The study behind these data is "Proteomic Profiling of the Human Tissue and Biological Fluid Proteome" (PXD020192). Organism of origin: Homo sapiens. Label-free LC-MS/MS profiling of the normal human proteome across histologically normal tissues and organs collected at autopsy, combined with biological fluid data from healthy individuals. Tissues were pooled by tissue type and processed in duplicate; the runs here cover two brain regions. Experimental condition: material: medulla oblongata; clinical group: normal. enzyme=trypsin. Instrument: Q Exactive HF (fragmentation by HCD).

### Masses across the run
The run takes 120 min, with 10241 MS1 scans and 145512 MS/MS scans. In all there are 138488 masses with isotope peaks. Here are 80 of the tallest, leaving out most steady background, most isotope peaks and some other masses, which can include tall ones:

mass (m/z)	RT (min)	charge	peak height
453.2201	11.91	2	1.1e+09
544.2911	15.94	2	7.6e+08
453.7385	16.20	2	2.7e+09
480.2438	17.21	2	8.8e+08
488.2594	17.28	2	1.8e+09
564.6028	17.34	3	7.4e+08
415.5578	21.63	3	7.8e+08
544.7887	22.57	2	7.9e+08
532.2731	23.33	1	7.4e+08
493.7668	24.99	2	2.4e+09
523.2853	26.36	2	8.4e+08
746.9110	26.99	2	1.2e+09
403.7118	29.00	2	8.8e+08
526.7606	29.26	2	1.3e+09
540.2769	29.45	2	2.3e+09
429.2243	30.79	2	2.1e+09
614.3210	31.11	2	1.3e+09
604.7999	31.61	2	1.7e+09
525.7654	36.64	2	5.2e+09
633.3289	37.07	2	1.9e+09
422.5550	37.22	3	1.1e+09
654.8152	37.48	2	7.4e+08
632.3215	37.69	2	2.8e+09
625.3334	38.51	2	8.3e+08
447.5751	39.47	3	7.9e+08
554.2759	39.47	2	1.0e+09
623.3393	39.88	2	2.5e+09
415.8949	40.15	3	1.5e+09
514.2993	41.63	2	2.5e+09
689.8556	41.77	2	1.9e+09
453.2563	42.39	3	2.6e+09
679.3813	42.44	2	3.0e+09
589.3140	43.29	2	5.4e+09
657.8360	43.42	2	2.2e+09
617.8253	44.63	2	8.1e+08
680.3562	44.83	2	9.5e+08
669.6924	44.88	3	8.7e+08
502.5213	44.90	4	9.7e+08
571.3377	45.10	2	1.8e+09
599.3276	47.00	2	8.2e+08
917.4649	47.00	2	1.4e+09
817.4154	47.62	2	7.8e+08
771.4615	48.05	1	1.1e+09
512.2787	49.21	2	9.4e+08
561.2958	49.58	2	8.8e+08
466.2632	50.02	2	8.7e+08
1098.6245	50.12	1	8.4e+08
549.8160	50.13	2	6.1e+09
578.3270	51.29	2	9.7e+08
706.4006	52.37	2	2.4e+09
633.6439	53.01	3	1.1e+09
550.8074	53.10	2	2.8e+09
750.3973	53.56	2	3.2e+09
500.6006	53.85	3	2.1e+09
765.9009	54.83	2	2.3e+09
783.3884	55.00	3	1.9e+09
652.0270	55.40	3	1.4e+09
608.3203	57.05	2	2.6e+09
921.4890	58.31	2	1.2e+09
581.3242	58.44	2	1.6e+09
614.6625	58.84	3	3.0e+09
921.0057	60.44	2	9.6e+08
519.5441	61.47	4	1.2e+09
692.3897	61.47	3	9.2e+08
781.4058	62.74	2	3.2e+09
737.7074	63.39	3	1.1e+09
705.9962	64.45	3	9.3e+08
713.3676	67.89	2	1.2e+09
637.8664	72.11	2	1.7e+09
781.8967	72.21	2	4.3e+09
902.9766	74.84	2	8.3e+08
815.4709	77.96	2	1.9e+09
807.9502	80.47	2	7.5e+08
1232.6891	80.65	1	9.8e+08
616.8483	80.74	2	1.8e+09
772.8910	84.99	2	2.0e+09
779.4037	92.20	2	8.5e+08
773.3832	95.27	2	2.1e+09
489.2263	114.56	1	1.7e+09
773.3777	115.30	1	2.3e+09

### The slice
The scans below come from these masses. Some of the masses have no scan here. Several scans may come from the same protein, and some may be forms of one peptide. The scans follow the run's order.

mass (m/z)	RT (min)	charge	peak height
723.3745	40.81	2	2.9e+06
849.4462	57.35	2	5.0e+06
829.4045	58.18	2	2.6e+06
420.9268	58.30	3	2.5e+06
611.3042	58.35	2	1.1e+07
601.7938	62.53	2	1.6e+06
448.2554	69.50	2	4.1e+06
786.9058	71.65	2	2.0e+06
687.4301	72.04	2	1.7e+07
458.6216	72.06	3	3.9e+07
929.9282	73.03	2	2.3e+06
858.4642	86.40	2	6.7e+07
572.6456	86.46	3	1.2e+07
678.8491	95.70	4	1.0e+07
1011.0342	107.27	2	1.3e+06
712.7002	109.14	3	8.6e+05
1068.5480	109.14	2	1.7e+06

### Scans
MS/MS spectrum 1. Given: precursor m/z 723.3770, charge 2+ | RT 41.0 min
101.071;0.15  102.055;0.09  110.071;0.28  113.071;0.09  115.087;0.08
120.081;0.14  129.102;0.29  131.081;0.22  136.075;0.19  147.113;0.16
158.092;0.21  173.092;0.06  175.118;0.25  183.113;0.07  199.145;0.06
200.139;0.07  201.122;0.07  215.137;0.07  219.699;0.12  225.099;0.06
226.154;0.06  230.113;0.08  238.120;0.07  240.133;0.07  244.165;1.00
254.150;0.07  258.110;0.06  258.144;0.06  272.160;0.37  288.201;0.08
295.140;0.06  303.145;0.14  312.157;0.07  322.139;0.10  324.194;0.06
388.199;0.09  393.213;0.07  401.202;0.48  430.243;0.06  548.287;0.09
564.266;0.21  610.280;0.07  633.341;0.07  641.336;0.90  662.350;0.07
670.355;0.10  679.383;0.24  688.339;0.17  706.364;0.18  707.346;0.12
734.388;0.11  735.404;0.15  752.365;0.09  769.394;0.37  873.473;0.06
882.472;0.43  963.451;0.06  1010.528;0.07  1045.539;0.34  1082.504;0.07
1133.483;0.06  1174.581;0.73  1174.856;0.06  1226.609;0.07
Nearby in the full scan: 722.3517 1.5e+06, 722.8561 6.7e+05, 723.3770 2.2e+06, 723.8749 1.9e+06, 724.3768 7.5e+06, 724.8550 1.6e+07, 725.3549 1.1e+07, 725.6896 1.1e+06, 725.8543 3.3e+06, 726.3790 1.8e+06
Proposed peptide: [+57.0215]-TIEYLQPNPASR
Probability correct: 55%
Close rivals: none in contention
From: Endophilin-A1 (SH3GL2, Q99962) (or a close relative), if the peptide is right
Annotation: Imm-Q = 101.071 | Imm-E = 102.055 | a1 = 131.081 | Imm-Y = 136.075 | y1-NH3 = 158.092 | y1 = 175.118 | a2 = 244.165 | b2-H2O = 254.150 | b2 = 272.160 | b3 = 401.202 | y4 = 430.243 | b4 = 564.266 | y6 = 641.336 | y7-NH3 = 752.365 | y7 = 769.394 | y8 = 882.472 | y9 = 1045.539 | y10 = 1174.581

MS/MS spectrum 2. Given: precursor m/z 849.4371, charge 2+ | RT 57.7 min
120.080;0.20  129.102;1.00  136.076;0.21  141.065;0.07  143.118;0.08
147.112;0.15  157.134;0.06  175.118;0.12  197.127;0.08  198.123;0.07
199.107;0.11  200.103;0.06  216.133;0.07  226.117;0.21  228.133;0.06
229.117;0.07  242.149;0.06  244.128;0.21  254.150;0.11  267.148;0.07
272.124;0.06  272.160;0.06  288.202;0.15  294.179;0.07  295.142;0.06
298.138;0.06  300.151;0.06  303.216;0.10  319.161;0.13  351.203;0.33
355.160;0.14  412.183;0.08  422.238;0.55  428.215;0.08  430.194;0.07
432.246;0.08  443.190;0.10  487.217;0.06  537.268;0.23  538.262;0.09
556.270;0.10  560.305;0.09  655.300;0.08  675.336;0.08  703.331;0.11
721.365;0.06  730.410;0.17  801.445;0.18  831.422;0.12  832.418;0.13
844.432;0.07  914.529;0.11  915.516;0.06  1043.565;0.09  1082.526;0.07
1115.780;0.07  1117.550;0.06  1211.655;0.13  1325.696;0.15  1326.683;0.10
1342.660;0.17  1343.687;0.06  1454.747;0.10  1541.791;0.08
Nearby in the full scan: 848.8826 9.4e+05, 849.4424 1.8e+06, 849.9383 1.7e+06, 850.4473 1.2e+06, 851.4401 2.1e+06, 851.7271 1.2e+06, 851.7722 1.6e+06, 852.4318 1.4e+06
Proposed peptide: [+57.0215]-VSEGGPAEIAGLQIGDK
Probability correct: 80%
Close rivals: none in contention
From: Tax1-binding protein 3 (TAX1BP3, O14907), if the peptide is right
Annotation: a1 = 129.102 | y1 = 147.112 | a2 = 216.133 | b2-H2O = 226.117 | LQ internal = 242.149 | b2 = 244.128 | PAE internal = 298.138 | y3 = 319.161 | b3-H2O = 355.160 | b4-H2O = 412.183 | b4 = 430.194 | y4 = 432.246 | b5 = 487.217 | y5 = 560.305 | b7 = 655.300 | y7 = 730.410 | y8 = 801.445 | y9 = 914.529 | y10 = 1043.565 | y12 = 1211.655 | y14 = 1325.696 | y15 = 1454.747 | y16 = 1541.791

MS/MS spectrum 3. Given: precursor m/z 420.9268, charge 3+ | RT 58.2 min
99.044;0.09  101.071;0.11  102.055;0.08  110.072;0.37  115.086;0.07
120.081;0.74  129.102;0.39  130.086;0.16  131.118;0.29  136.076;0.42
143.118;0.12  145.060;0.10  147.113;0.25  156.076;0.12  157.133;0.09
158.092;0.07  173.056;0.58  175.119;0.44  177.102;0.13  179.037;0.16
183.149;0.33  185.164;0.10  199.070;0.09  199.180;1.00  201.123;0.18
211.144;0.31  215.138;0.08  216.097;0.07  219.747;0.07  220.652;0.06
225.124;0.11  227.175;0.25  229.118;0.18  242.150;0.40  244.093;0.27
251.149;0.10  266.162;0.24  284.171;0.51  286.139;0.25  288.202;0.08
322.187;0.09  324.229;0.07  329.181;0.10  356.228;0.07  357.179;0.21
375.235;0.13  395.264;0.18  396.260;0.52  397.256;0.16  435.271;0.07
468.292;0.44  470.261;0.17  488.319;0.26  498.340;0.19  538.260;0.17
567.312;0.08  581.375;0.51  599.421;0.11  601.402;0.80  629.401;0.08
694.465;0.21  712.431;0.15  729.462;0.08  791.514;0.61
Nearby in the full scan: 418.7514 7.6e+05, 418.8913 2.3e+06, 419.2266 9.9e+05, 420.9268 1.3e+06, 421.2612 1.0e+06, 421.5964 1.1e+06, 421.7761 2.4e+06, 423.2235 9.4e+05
Proposed peptide: LLDGAPLIAIHK
Probability correct: 99%
Close rivals: none in contention
From: Haloacid dehalogenase-like hydrolase domain-containing protein 2 (HDHD2, Q9H0R4)
Annotation: Imm-H = 110.072 | y1-H2O = 129.102 | y1-NH3 = 130.086 | y1 = 147.113 | a2 = 199.180 | b2 = 227.175 | DGA internal = 244.093 | y2-H2O = 266.162 | y2 = 284.171 | LDG internal = 286.139 | AIH internal = 322.187 | PLI internal = 324.229 | LDGA internal = 357.179 | APLI internal = 395.264 | y7^2 = 396.260 | y3 = 397.256 | IAIH internal = 435.271 | y4 = 468.292 | b5 = 470.261 | b6 = 567.312 | y5 = 581.375 | y6 = 694.465 | y7 = 791.514

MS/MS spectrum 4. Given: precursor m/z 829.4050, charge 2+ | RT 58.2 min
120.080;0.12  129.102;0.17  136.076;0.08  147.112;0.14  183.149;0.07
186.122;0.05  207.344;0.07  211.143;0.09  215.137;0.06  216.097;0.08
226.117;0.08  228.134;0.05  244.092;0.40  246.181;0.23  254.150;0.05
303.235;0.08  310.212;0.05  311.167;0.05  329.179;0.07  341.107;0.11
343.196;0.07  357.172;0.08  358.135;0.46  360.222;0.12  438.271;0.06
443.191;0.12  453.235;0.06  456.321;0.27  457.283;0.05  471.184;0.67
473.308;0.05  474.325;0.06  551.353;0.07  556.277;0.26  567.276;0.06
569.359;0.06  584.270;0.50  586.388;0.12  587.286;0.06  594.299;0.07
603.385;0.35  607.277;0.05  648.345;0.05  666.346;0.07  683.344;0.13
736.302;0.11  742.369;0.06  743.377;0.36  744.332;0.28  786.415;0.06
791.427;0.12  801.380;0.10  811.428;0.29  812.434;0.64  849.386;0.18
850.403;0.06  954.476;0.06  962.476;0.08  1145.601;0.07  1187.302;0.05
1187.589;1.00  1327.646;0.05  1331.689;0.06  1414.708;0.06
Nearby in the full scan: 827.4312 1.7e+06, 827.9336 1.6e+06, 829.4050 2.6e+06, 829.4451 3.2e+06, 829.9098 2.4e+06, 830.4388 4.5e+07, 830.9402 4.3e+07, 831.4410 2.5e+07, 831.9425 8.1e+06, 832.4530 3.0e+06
Proposed peptide: DQNLPQILEESRSE
Probability correct: 99%
Close rivals: none in contention
From: Contactin-associated protein 1 (CNTNAP1, P78357)
Annotation: a2 = 216.097 | b2 = 244.092 | b3-NH3 = 341.107 | b3 = 358.135 | y10^2 = 594.299 | y5 = 607.277 | y6 = 736.302 | y7 = 849.386 | y8 = 962.476 | y10 = 1187.589 | y12 = 1414.708

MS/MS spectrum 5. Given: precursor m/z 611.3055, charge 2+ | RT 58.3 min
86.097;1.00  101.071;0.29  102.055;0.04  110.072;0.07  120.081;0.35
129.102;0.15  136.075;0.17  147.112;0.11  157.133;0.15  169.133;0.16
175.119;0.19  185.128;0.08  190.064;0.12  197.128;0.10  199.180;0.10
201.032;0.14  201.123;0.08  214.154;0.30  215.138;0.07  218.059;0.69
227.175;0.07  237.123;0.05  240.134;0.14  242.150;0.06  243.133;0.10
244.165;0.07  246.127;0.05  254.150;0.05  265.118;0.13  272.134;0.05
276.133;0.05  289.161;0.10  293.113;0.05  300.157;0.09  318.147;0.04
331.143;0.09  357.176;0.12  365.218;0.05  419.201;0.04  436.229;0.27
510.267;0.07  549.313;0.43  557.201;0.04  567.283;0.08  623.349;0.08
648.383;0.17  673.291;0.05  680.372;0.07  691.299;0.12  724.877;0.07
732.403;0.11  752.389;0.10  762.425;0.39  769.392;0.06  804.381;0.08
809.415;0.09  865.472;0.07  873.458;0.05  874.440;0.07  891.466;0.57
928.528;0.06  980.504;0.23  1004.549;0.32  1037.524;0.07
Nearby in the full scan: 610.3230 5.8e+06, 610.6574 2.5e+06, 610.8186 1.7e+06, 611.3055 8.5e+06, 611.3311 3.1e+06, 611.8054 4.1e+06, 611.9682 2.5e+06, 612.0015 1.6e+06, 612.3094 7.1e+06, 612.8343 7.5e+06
Proposed peptide: GC[+57.0215]IENVIFNR
Probability correct: 99%
Close rivals: none in contention
From: Contactin-associated protein 1 (CNTNAP1, P78357)
Annotation: Imm-L/I = 86.097 | Imm-E = 102.055 | Imm-F = 120.081 | y1 = 175.119 | a2 = 190.064 | IE-CO internal = 215.138 | b2 = 218.059 | IE internal = 243.133 | y2-NH3 = 272.134 | y2 = 289.161 | b3 = 331.143 | IEN internal = 357.176 | y3-NH3 = 419.201 | y3 = 436.229 | y4 = 549.313 | b5-NH3 = 557.201 | y5 = 648.383 | b6 = 673.291 | y6 = 762.425 | y7-H2O = 873.458 | y7-NH3 = 874.440 | y7 = 891.466 | y8 = 1004.549

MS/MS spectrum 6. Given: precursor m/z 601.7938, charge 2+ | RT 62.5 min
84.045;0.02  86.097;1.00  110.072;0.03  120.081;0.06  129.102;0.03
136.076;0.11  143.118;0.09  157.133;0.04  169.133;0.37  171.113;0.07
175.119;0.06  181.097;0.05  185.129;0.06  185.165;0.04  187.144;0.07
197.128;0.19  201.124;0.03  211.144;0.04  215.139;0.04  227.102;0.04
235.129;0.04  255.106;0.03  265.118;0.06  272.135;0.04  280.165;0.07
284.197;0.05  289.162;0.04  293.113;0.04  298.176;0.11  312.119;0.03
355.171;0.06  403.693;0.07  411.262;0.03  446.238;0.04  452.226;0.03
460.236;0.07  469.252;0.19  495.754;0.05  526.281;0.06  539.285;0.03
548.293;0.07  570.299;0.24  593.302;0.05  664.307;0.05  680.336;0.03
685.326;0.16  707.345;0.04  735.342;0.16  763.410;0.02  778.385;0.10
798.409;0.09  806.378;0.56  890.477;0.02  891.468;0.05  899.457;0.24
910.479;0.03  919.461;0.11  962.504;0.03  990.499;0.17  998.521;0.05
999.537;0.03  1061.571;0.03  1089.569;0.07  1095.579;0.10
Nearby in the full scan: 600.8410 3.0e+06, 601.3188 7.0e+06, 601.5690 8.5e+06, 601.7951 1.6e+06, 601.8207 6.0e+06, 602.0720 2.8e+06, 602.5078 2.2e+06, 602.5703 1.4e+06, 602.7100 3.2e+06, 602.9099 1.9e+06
Proposed peptide: TYKEYIDNR via the M+1 peak
Probability correct: 55%
Close rivals: none in contention
From: Rho GTPase-activating protein 21 (ARHGAP21, Q5T5U3), if the peptide is right
Annotation: Imm-E-H2O = 84.045 | Imm-L/I = 86.097 | Imm-Y = 136.076 | y1 = 175.119 | b2 = 265.118 | y2-NH3 = 272.135 | y2 = 289.162 | y7-H2O^2 = 460.236 | y5 = 680.336 | b5 = 685.326 | b6 = 798.409 | y7-H2O = 919.461

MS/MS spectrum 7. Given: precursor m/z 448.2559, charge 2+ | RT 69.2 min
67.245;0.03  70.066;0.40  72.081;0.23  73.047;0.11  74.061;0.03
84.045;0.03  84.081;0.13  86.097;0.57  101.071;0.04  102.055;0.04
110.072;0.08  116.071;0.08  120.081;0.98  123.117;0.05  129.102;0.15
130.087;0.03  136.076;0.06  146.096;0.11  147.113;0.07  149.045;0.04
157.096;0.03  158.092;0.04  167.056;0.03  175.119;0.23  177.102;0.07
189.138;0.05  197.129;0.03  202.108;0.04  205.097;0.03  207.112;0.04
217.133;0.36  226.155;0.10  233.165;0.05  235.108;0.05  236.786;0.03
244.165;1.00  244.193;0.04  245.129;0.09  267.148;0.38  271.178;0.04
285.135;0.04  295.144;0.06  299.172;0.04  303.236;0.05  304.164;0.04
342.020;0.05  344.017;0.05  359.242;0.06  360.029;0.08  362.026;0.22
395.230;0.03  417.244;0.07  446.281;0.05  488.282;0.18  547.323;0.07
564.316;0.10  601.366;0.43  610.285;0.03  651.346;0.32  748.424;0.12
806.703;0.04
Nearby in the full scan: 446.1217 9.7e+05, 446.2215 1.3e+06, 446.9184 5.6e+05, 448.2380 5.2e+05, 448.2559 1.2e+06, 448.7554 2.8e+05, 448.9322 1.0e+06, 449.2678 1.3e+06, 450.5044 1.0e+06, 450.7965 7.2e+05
Proposed peptide: FFLEALR
Probability correct: 98%
Close rivals: none in contention
From: Haloacid dehalogenase-like hydrolase domain-containing protein 2 (HDHD2, Q9H0R4)
Annotation: Imm-E-H2O = 84.045 | Imm-L/I = 86.097 | Imm-E = 102.055 | Imm-F = 120.081 | y1-NH3 = 158.092 | y1 = 175.119 | a2 = 267.148 | y2-NH3 = 271.178 | b2 = 295.144 | y3 = 359.242 | y4 = 488.282 | y5 = 601.366

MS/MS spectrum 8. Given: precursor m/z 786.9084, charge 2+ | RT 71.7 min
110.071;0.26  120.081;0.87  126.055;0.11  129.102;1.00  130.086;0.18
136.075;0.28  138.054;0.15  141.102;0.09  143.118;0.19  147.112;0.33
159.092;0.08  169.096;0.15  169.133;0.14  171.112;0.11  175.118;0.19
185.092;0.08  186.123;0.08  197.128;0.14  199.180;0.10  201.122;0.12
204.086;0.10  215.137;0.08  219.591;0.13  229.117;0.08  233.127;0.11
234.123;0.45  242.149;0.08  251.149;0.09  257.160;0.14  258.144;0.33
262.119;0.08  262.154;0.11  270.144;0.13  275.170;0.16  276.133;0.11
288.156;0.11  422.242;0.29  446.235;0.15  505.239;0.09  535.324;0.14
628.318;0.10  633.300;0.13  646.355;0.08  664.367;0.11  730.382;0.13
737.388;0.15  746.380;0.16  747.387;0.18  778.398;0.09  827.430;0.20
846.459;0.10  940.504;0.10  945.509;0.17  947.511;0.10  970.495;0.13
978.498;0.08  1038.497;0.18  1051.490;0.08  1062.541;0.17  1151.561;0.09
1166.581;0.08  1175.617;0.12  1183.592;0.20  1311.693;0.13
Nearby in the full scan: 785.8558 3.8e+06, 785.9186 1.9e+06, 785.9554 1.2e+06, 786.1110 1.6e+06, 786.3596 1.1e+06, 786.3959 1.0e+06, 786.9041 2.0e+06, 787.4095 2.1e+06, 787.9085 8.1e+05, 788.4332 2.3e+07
Proposed peptide: [+57.0215]-GFKDQIYEIFQK
Probability correct: 70%
Close rivals: none in contention
From: Eukaryotic initiation factor 4A-II (EIF4A2, Q14240), if the peptide is right
Annotation: Imm-F = 120.081 | y1-H2O = 129.102 | y1-NH3 = 130.086 | Imm-Y = 136.075 | y1 = 147.112 | a2 = 234.123 | QI internal = 242.149 | y2-H2O = 257.160 | y2-NH3 = 258.144 | b2 = 262.119 | y2 = 275.170 | FQ internal = 276.133 | y3 = 422.242 | b4 = 505.239 | y4 = 535.324 | b5 = 633.300 | y5-H2O = 646.355 | y5 = 664.367 | b6 = 746.380 | parent-NH3^2 = 778.398 | y6 = 827.430 | y7 = 940.504 | b8 = 1038.497 | b9 = 1151.561 | y9-NH3 = 1166.581 | y9 = 1183.592 | y10 = 1311.693

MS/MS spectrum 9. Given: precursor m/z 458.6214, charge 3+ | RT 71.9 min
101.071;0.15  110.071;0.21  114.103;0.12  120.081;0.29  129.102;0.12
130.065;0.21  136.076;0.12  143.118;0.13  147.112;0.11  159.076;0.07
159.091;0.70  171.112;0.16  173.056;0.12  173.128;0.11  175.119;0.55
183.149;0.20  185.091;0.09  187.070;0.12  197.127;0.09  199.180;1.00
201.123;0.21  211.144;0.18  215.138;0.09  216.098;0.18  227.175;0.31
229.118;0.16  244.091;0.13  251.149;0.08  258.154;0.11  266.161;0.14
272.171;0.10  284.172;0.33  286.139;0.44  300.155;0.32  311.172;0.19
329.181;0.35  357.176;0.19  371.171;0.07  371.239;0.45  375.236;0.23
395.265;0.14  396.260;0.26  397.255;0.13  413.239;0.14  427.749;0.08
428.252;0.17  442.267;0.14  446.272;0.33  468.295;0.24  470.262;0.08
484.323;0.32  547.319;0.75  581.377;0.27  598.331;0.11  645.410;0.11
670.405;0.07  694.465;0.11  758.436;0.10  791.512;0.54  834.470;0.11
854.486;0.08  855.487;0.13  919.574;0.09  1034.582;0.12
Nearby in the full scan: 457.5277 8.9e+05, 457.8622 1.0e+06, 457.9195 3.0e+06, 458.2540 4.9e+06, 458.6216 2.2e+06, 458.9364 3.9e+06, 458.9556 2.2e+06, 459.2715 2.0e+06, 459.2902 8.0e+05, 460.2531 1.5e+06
Compared with scan 3, the neutral mass is about 113.08 Da heavier. Recurring here: scan 3's y1, y2, y3, y4, y5, y6, y7 and y7^2.
Proposed peptide: LLLDGAPLIAIHK
Probability correct: 99%
Close rivals: none in contention
From: Haloacid dehalogenase-like hydrolase domain-containing protein 2 (HDHD2, Q9H0R4)
Annotation: Imm-H = 110.071 | y1-H2O = 129.102 | y1 = 147.112 | a2 = 199.180 | b2 = 227.175 | DGA internal = 244.091 | y2-H2O = 266.161 | y2 = 284.172 | LDG internal = 286.139 | LDGA internal = 357.176 | APLI internal = 395.265 | y7^2 = 396.260 | y3 = 397.255 | y4 = 468.295 | y5 = 581.377 | PLIAIH internal = 645.410 | y6 = 694.465 | y7 = 791.512 | y9 = 919.574

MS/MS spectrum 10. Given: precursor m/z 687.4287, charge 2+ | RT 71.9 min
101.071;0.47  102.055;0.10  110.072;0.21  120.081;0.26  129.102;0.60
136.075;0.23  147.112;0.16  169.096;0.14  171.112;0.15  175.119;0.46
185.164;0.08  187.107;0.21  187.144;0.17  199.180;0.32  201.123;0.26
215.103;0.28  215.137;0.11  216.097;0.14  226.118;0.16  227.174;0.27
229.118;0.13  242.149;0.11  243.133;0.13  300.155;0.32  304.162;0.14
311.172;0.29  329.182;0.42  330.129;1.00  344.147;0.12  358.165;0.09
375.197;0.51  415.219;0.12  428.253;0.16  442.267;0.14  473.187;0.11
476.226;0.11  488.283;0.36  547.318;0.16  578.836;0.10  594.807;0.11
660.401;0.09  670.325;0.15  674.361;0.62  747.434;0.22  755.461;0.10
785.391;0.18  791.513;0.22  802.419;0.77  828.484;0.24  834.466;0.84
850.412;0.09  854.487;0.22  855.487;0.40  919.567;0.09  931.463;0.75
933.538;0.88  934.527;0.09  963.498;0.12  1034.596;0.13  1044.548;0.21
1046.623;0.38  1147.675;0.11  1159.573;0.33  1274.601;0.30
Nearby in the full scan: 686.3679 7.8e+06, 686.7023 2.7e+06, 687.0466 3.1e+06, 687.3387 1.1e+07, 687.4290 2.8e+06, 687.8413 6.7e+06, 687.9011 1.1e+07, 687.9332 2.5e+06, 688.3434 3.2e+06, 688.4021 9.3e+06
The same neutral mass as scan 9, in a different charge state and at about the same time. Shared peaks include scan 9's b2, y1, y7 and y9.
Proposed peptide: LLLDGAPLIAIHK
Probability correct: 90%
Close rivals: none in contention
From: Haloacid dehalogenase-like hydrolase domain-containing protein 2 (HDHD2, Q9H0R4)
Annotation: Imm-H = 110.072 | y1-H2O = 129.102 | y1 = 147.112 | a2 = 199.180 | b2 = 227.174 | y7 = 791.513 | y9 = 919.567 | y10 = 1034.596 | y11 = 1147.675

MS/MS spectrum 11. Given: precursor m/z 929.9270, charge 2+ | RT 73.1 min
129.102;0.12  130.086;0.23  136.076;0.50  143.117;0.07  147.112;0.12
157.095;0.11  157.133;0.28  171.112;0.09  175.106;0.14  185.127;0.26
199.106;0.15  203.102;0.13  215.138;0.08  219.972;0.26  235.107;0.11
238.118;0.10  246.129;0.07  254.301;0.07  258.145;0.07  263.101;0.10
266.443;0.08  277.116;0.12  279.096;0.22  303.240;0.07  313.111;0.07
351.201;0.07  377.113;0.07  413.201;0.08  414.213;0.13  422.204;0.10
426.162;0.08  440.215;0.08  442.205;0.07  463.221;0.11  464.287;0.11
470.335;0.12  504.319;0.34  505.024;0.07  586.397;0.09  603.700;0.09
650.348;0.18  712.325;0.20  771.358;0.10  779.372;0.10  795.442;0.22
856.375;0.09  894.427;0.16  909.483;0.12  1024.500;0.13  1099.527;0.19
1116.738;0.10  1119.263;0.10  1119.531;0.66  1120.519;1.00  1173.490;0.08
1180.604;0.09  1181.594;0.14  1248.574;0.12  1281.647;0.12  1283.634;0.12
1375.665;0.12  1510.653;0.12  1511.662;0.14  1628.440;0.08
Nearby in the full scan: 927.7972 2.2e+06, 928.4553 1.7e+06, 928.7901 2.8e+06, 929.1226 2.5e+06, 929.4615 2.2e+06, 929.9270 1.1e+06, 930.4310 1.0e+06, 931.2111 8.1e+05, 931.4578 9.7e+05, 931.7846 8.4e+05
Proposed peptide: ALYDFEPENEGELGFK via the M+1 peak
Probability correct: 70%
Close rivals: ALYDFEPEN[+0.9840]EGELGFK, 20%
The 1 Da shift has two readings: isotope or deamidation.
From: Endophilin-A1 (SH3GL2, Q99962)
Annotation, taking the likeliest candidate: y1-H2O = 129.102 | y1-NH3 = 130.086 | Imm-Y = 136.076 | y1 = 147.112 | a2 = 157.133 | b2 = 185.127 | y3 = 351.201 | YDF internal = 426.162 | b4 = 463.221 | y4 = 464.287 | y6 = 650.348 | y10 = 1119.531 | y11 = 1248.574 | y13 = 1510.653 | y13 isotope = 1511.662

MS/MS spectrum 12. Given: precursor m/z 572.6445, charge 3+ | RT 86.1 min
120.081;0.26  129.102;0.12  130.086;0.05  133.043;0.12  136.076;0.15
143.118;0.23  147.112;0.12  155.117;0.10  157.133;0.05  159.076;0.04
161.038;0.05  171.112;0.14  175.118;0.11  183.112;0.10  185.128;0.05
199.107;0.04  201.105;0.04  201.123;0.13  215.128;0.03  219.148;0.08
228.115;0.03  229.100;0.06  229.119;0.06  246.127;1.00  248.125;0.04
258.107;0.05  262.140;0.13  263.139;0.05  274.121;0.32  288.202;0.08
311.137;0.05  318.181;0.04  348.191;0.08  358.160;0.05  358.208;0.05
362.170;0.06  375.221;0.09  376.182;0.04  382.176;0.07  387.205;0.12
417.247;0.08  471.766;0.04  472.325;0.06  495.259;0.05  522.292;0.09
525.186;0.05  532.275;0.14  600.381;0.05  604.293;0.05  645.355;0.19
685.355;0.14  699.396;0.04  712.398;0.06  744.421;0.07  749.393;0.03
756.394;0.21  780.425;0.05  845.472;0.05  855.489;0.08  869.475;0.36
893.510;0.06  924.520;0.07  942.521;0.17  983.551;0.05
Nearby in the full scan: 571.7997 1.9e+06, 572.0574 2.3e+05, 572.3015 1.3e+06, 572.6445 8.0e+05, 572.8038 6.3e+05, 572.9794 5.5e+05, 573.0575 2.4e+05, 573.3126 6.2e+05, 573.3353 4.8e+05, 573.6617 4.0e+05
Proposed peptide: AVFVDLEPTVIDEIR
Probability correct: 99%
Close rivals: none in contention
From: Tubulin alpha-4A chain (TUBA4A, P68366)
Annotation: Imm-F = 120.081 | a2 = 143.118 | b2 = 171.112 | y1 = 175.118 | y2 = 288.202 | b3 = 318.181 | DLE internal = 358.160 | FVD internal = 362.170 | b4 = 417.247 | y8^2 = 471.766 | b5 = 532.275 | b6 = 645.355 | y6 = 744.421 | b7-H2O = 756.394 | y7 = 845.472 | y8-H2O = 924.520 | y8 = 942.521
Another precursor seems to contribute: C[+57.0215]LLAYFLDK [z=2] - y1 = 147.112 | y2 = 262.140 | b2 = 274.121 | y3 = 375.221 | b3 = 387.205 | y4 = 522.292 | y5 = 685.355 | y7 = 869.475

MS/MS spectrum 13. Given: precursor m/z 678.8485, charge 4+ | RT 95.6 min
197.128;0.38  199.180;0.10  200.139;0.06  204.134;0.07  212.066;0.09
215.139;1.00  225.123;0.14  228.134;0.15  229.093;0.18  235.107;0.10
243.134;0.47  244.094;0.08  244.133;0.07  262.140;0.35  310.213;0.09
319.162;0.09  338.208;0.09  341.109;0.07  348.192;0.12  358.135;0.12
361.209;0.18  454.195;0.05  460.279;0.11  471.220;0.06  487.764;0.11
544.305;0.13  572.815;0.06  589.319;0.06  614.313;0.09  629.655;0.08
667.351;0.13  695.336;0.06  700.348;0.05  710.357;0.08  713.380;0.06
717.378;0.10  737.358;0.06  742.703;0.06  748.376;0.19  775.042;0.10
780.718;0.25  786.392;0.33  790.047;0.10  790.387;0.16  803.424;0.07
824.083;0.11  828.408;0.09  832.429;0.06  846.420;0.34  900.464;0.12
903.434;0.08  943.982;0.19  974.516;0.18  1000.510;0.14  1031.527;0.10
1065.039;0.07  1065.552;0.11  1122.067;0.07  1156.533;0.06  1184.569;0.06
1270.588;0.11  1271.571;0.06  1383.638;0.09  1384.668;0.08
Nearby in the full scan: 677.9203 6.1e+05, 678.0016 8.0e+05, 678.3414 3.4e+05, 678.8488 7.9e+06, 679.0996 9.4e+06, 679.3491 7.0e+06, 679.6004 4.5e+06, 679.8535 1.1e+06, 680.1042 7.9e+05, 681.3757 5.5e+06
Proposed peptide: LENLNEAIEEDIVQSVLRPTNC[+57.0215]R
Probability correct: 90%
Close rivals: none in contention
From: Wings apart-like protein homolog (WAPL, Q7Z5K2)
Annotation: a2 = 215.139 | b2-H2O = 225.123 | b2 = 243.134 | ENLN internal = 471.220 | y17^3 = 667.351 | b6-H2O = 695.336 | y18^3 = 710.357 | y12-NH3^2 = 713.380 | y19^3 = 748.376 | y21^3 = 824.083 | y17^2 = 1000.510 | y18^2 = 1065.039 | y19^2 = 1122.067 | b11 = 1270.588 | b12 = 1383.638

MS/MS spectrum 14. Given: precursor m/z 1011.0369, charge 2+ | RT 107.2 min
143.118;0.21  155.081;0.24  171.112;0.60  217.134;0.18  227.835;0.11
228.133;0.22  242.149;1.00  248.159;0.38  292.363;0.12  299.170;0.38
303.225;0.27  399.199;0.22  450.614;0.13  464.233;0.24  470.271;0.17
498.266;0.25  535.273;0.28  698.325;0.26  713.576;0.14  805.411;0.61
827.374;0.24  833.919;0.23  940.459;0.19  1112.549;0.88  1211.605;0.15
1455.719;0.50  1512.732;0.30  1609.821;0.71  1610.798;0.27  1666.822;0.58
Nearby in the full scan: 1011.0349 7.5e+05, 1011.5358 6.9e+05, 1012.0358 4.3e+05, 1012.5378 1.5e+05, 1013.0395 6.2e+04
Proposed peptide: GLALGPGPFVTALEYATDTK
Probability correct: 99%
Close rivals: none in contention
From: Haloacid dehalogenase-like hydrolase domain-containing protein 2 (HDHD2, Q9H0R4)
Annotation: a2 = 143.118 | GP internal = 155.081 | b2 = 171.112 | b3 = 242.149 | y2 = 248.159 | PGPF internal = 399.199 | y4 = 464.233 | PGPFV internal = 498.266 | y5 = 535.273 | y6 = 698.325 | y15^2 = 805.411 | y7 = 827.374 | y16^2 = 833.919 | y8 = 940.459 | y10 = 1112.549 | y11 = 1211.605 | y13 = 1455.719 | y14 = 1512.732 | y15 = 1609.821 | y16 = 1666.822

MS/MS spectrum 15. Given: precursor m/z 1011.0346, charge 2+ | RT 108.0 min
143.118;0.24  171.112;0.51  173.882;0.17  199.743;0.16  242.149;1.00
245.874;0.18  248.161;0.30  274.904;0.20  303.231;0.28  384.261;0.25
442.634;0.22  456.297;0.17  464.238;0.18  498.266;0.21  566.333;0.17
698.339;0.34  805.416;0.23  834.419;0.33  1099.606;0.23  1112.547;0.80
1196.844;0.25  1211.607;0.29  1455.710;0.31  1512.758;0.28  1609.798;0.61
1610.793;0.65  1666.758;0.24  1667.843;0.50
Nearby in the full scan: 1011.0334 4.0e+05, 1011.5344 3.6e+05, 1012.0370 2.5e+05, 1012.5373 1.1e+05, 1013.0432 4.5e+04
The same precursor as scan 14. Recurring here: scan 14's y4, y6, y10, y11, y13, y14, y15 and y15^2.
Proposed peptide: GLALGPGPFVTALEYATDTK
Probability correct: 99%
Close rivals: none in contention
From: Haloacid dehalogenase-like hydrolase domain-containing protein 2 (HDHD2, Q9H0R4)
Annotation: a2 = 143.118 | b2 = 171.112 | b3 = 242.149 | y2 = 248.161 | y4 = 464.238 | b7 = 566.333 | y6 = 698.339 | y15^2 = 805.416 | y10 = 1112.547 | y11 = 1211.607 | y13 = 1455.710 | y14 = 1512.758 | y15 = 1609.798 | y15 isotope = 1610.793

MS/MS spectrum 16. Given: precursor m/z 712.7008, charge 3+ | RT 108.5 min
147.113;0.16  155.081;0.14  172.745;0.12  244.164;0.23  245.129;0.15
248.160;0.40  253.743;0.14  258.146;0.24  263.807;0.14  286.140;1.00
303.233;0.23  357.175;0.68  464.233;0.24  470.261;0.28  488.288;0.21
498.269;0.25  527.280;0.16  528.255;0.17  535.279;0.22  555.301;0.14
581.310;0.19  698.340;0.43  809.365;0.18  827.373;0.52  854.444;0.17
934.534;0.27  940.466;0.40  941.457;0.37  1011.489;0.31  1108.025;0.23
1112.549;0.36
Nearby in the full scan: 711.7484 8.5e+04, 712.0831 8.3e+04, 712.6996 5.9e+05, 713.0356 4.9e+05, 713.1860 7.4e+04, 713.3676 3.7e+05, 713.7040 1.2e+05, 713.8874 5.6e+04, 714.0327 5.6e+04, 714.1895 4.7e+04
Relative to scan 14, this peptide measures about 115.02 Da heavier. The peaks in common include scan 14's y2, y4, y5, y6, y7, y8 and y10. Moved by the same mass: that scan's b2 to 286.140 (b3 here), b3 to 357.175 (b4 here).
Proposed peptide: DGLALGPGPFVTALEYATDTK
Probability correct: 99%
Close rivals: none in contention
From: Haloacid dehalogenase-like hydrolase domain-containing protein 2 (HDHD2, Q9H0R4)
Annotation: y1 = 147.113 | GP internal = 155.081 | PF internal = 245.129 | y2 = 248.160 | a3 = 258.146 | b3 = 286.140 | b4 = 357.175 | y4 = 464.233 | b5 = 470.261 | PGPFV internal = 498.269 | b6 = 527.280 | y5 = 535.279 | y6 = 698.340 | y7-H2O = 809.365 | y7 = 827.373 | y8 = 940.466 | y9 = 1011.489 | y10 = 1112.549

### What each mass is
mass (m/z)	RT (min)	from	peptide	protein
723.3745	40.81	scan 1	[+57.0215]-TIEYLQPNPASR (uncertain)	SH3GL2 (or a close relative), if the peptide is right
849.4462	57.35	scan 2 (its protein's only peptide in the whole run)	[+57.0215]-VSEGGPAEIAGLQIGDK (uncertain)	TAX1BP3, if the peptide is right (rests on one peptide)
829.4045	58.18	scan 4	DQNLPQILEESRSE	CNTNAP1
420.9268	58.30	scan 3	LLDGAPLIAIHK	HDHD2
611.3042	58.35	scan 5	GC[+57.0215]IENVIFNR	CNTNAP1
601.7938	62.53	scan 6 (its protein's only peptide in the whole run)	TYKEYIDNR via the M+1 peak (uncertain)	ARHGAP21, if the peptide is right (rests on one peptide)
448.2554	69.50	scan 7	FFLEALR	HDHD2
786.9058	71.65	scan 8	[+57.0215]-GFKDQIYEIFQK (uncertain)	EIF4A2, if the peptide is right
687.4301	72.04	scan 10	LLLDGAPLIAIHK	HDHD2
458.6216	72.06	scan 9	LLLDGAPLIAIHK	HDHD2
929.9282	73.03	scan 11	ALYDFEPENEGELGFK via the M+1 peak (uncertain)	SH3GL2
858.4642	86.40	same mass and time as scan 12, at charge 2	AVFVDLEPTVIDEIR	TUBA4A
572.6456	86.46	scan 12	AVFVDLEPTVIDEIR	TUBA4A
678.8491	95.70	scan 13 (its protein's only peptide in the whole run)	LENLNEAIEEDIVQSVLRPTNC[+57.0215]R	WAPL (rests on one peptide)
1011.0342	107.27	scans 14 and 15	GLALGPGPFVTALEYATDTK	HDHD2
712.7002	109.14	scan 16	DGLALGPGPFVTALEYATDTK	HDHD2
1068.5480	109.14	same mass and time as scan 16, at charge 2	DGLALGPGPFVTALEYATDTK	HDHD2

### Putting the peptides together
- Scans 3, 7, 9, 10, 14, 15 and 16: 5 peptides of Haloacid dehalogenase-like hydrolase domain-containing protein 2 (HDHD2, Q9H0R4). These scans cover residues 133-145, 153-173 and 184-190 of its 259 residues.
- Scans 4 and 5: 2 peptides of Contactin-associated protein 1 (CNTNAP1, P78357). These scans cover residues 322-331 and 1371-1384 of its 1384 residues.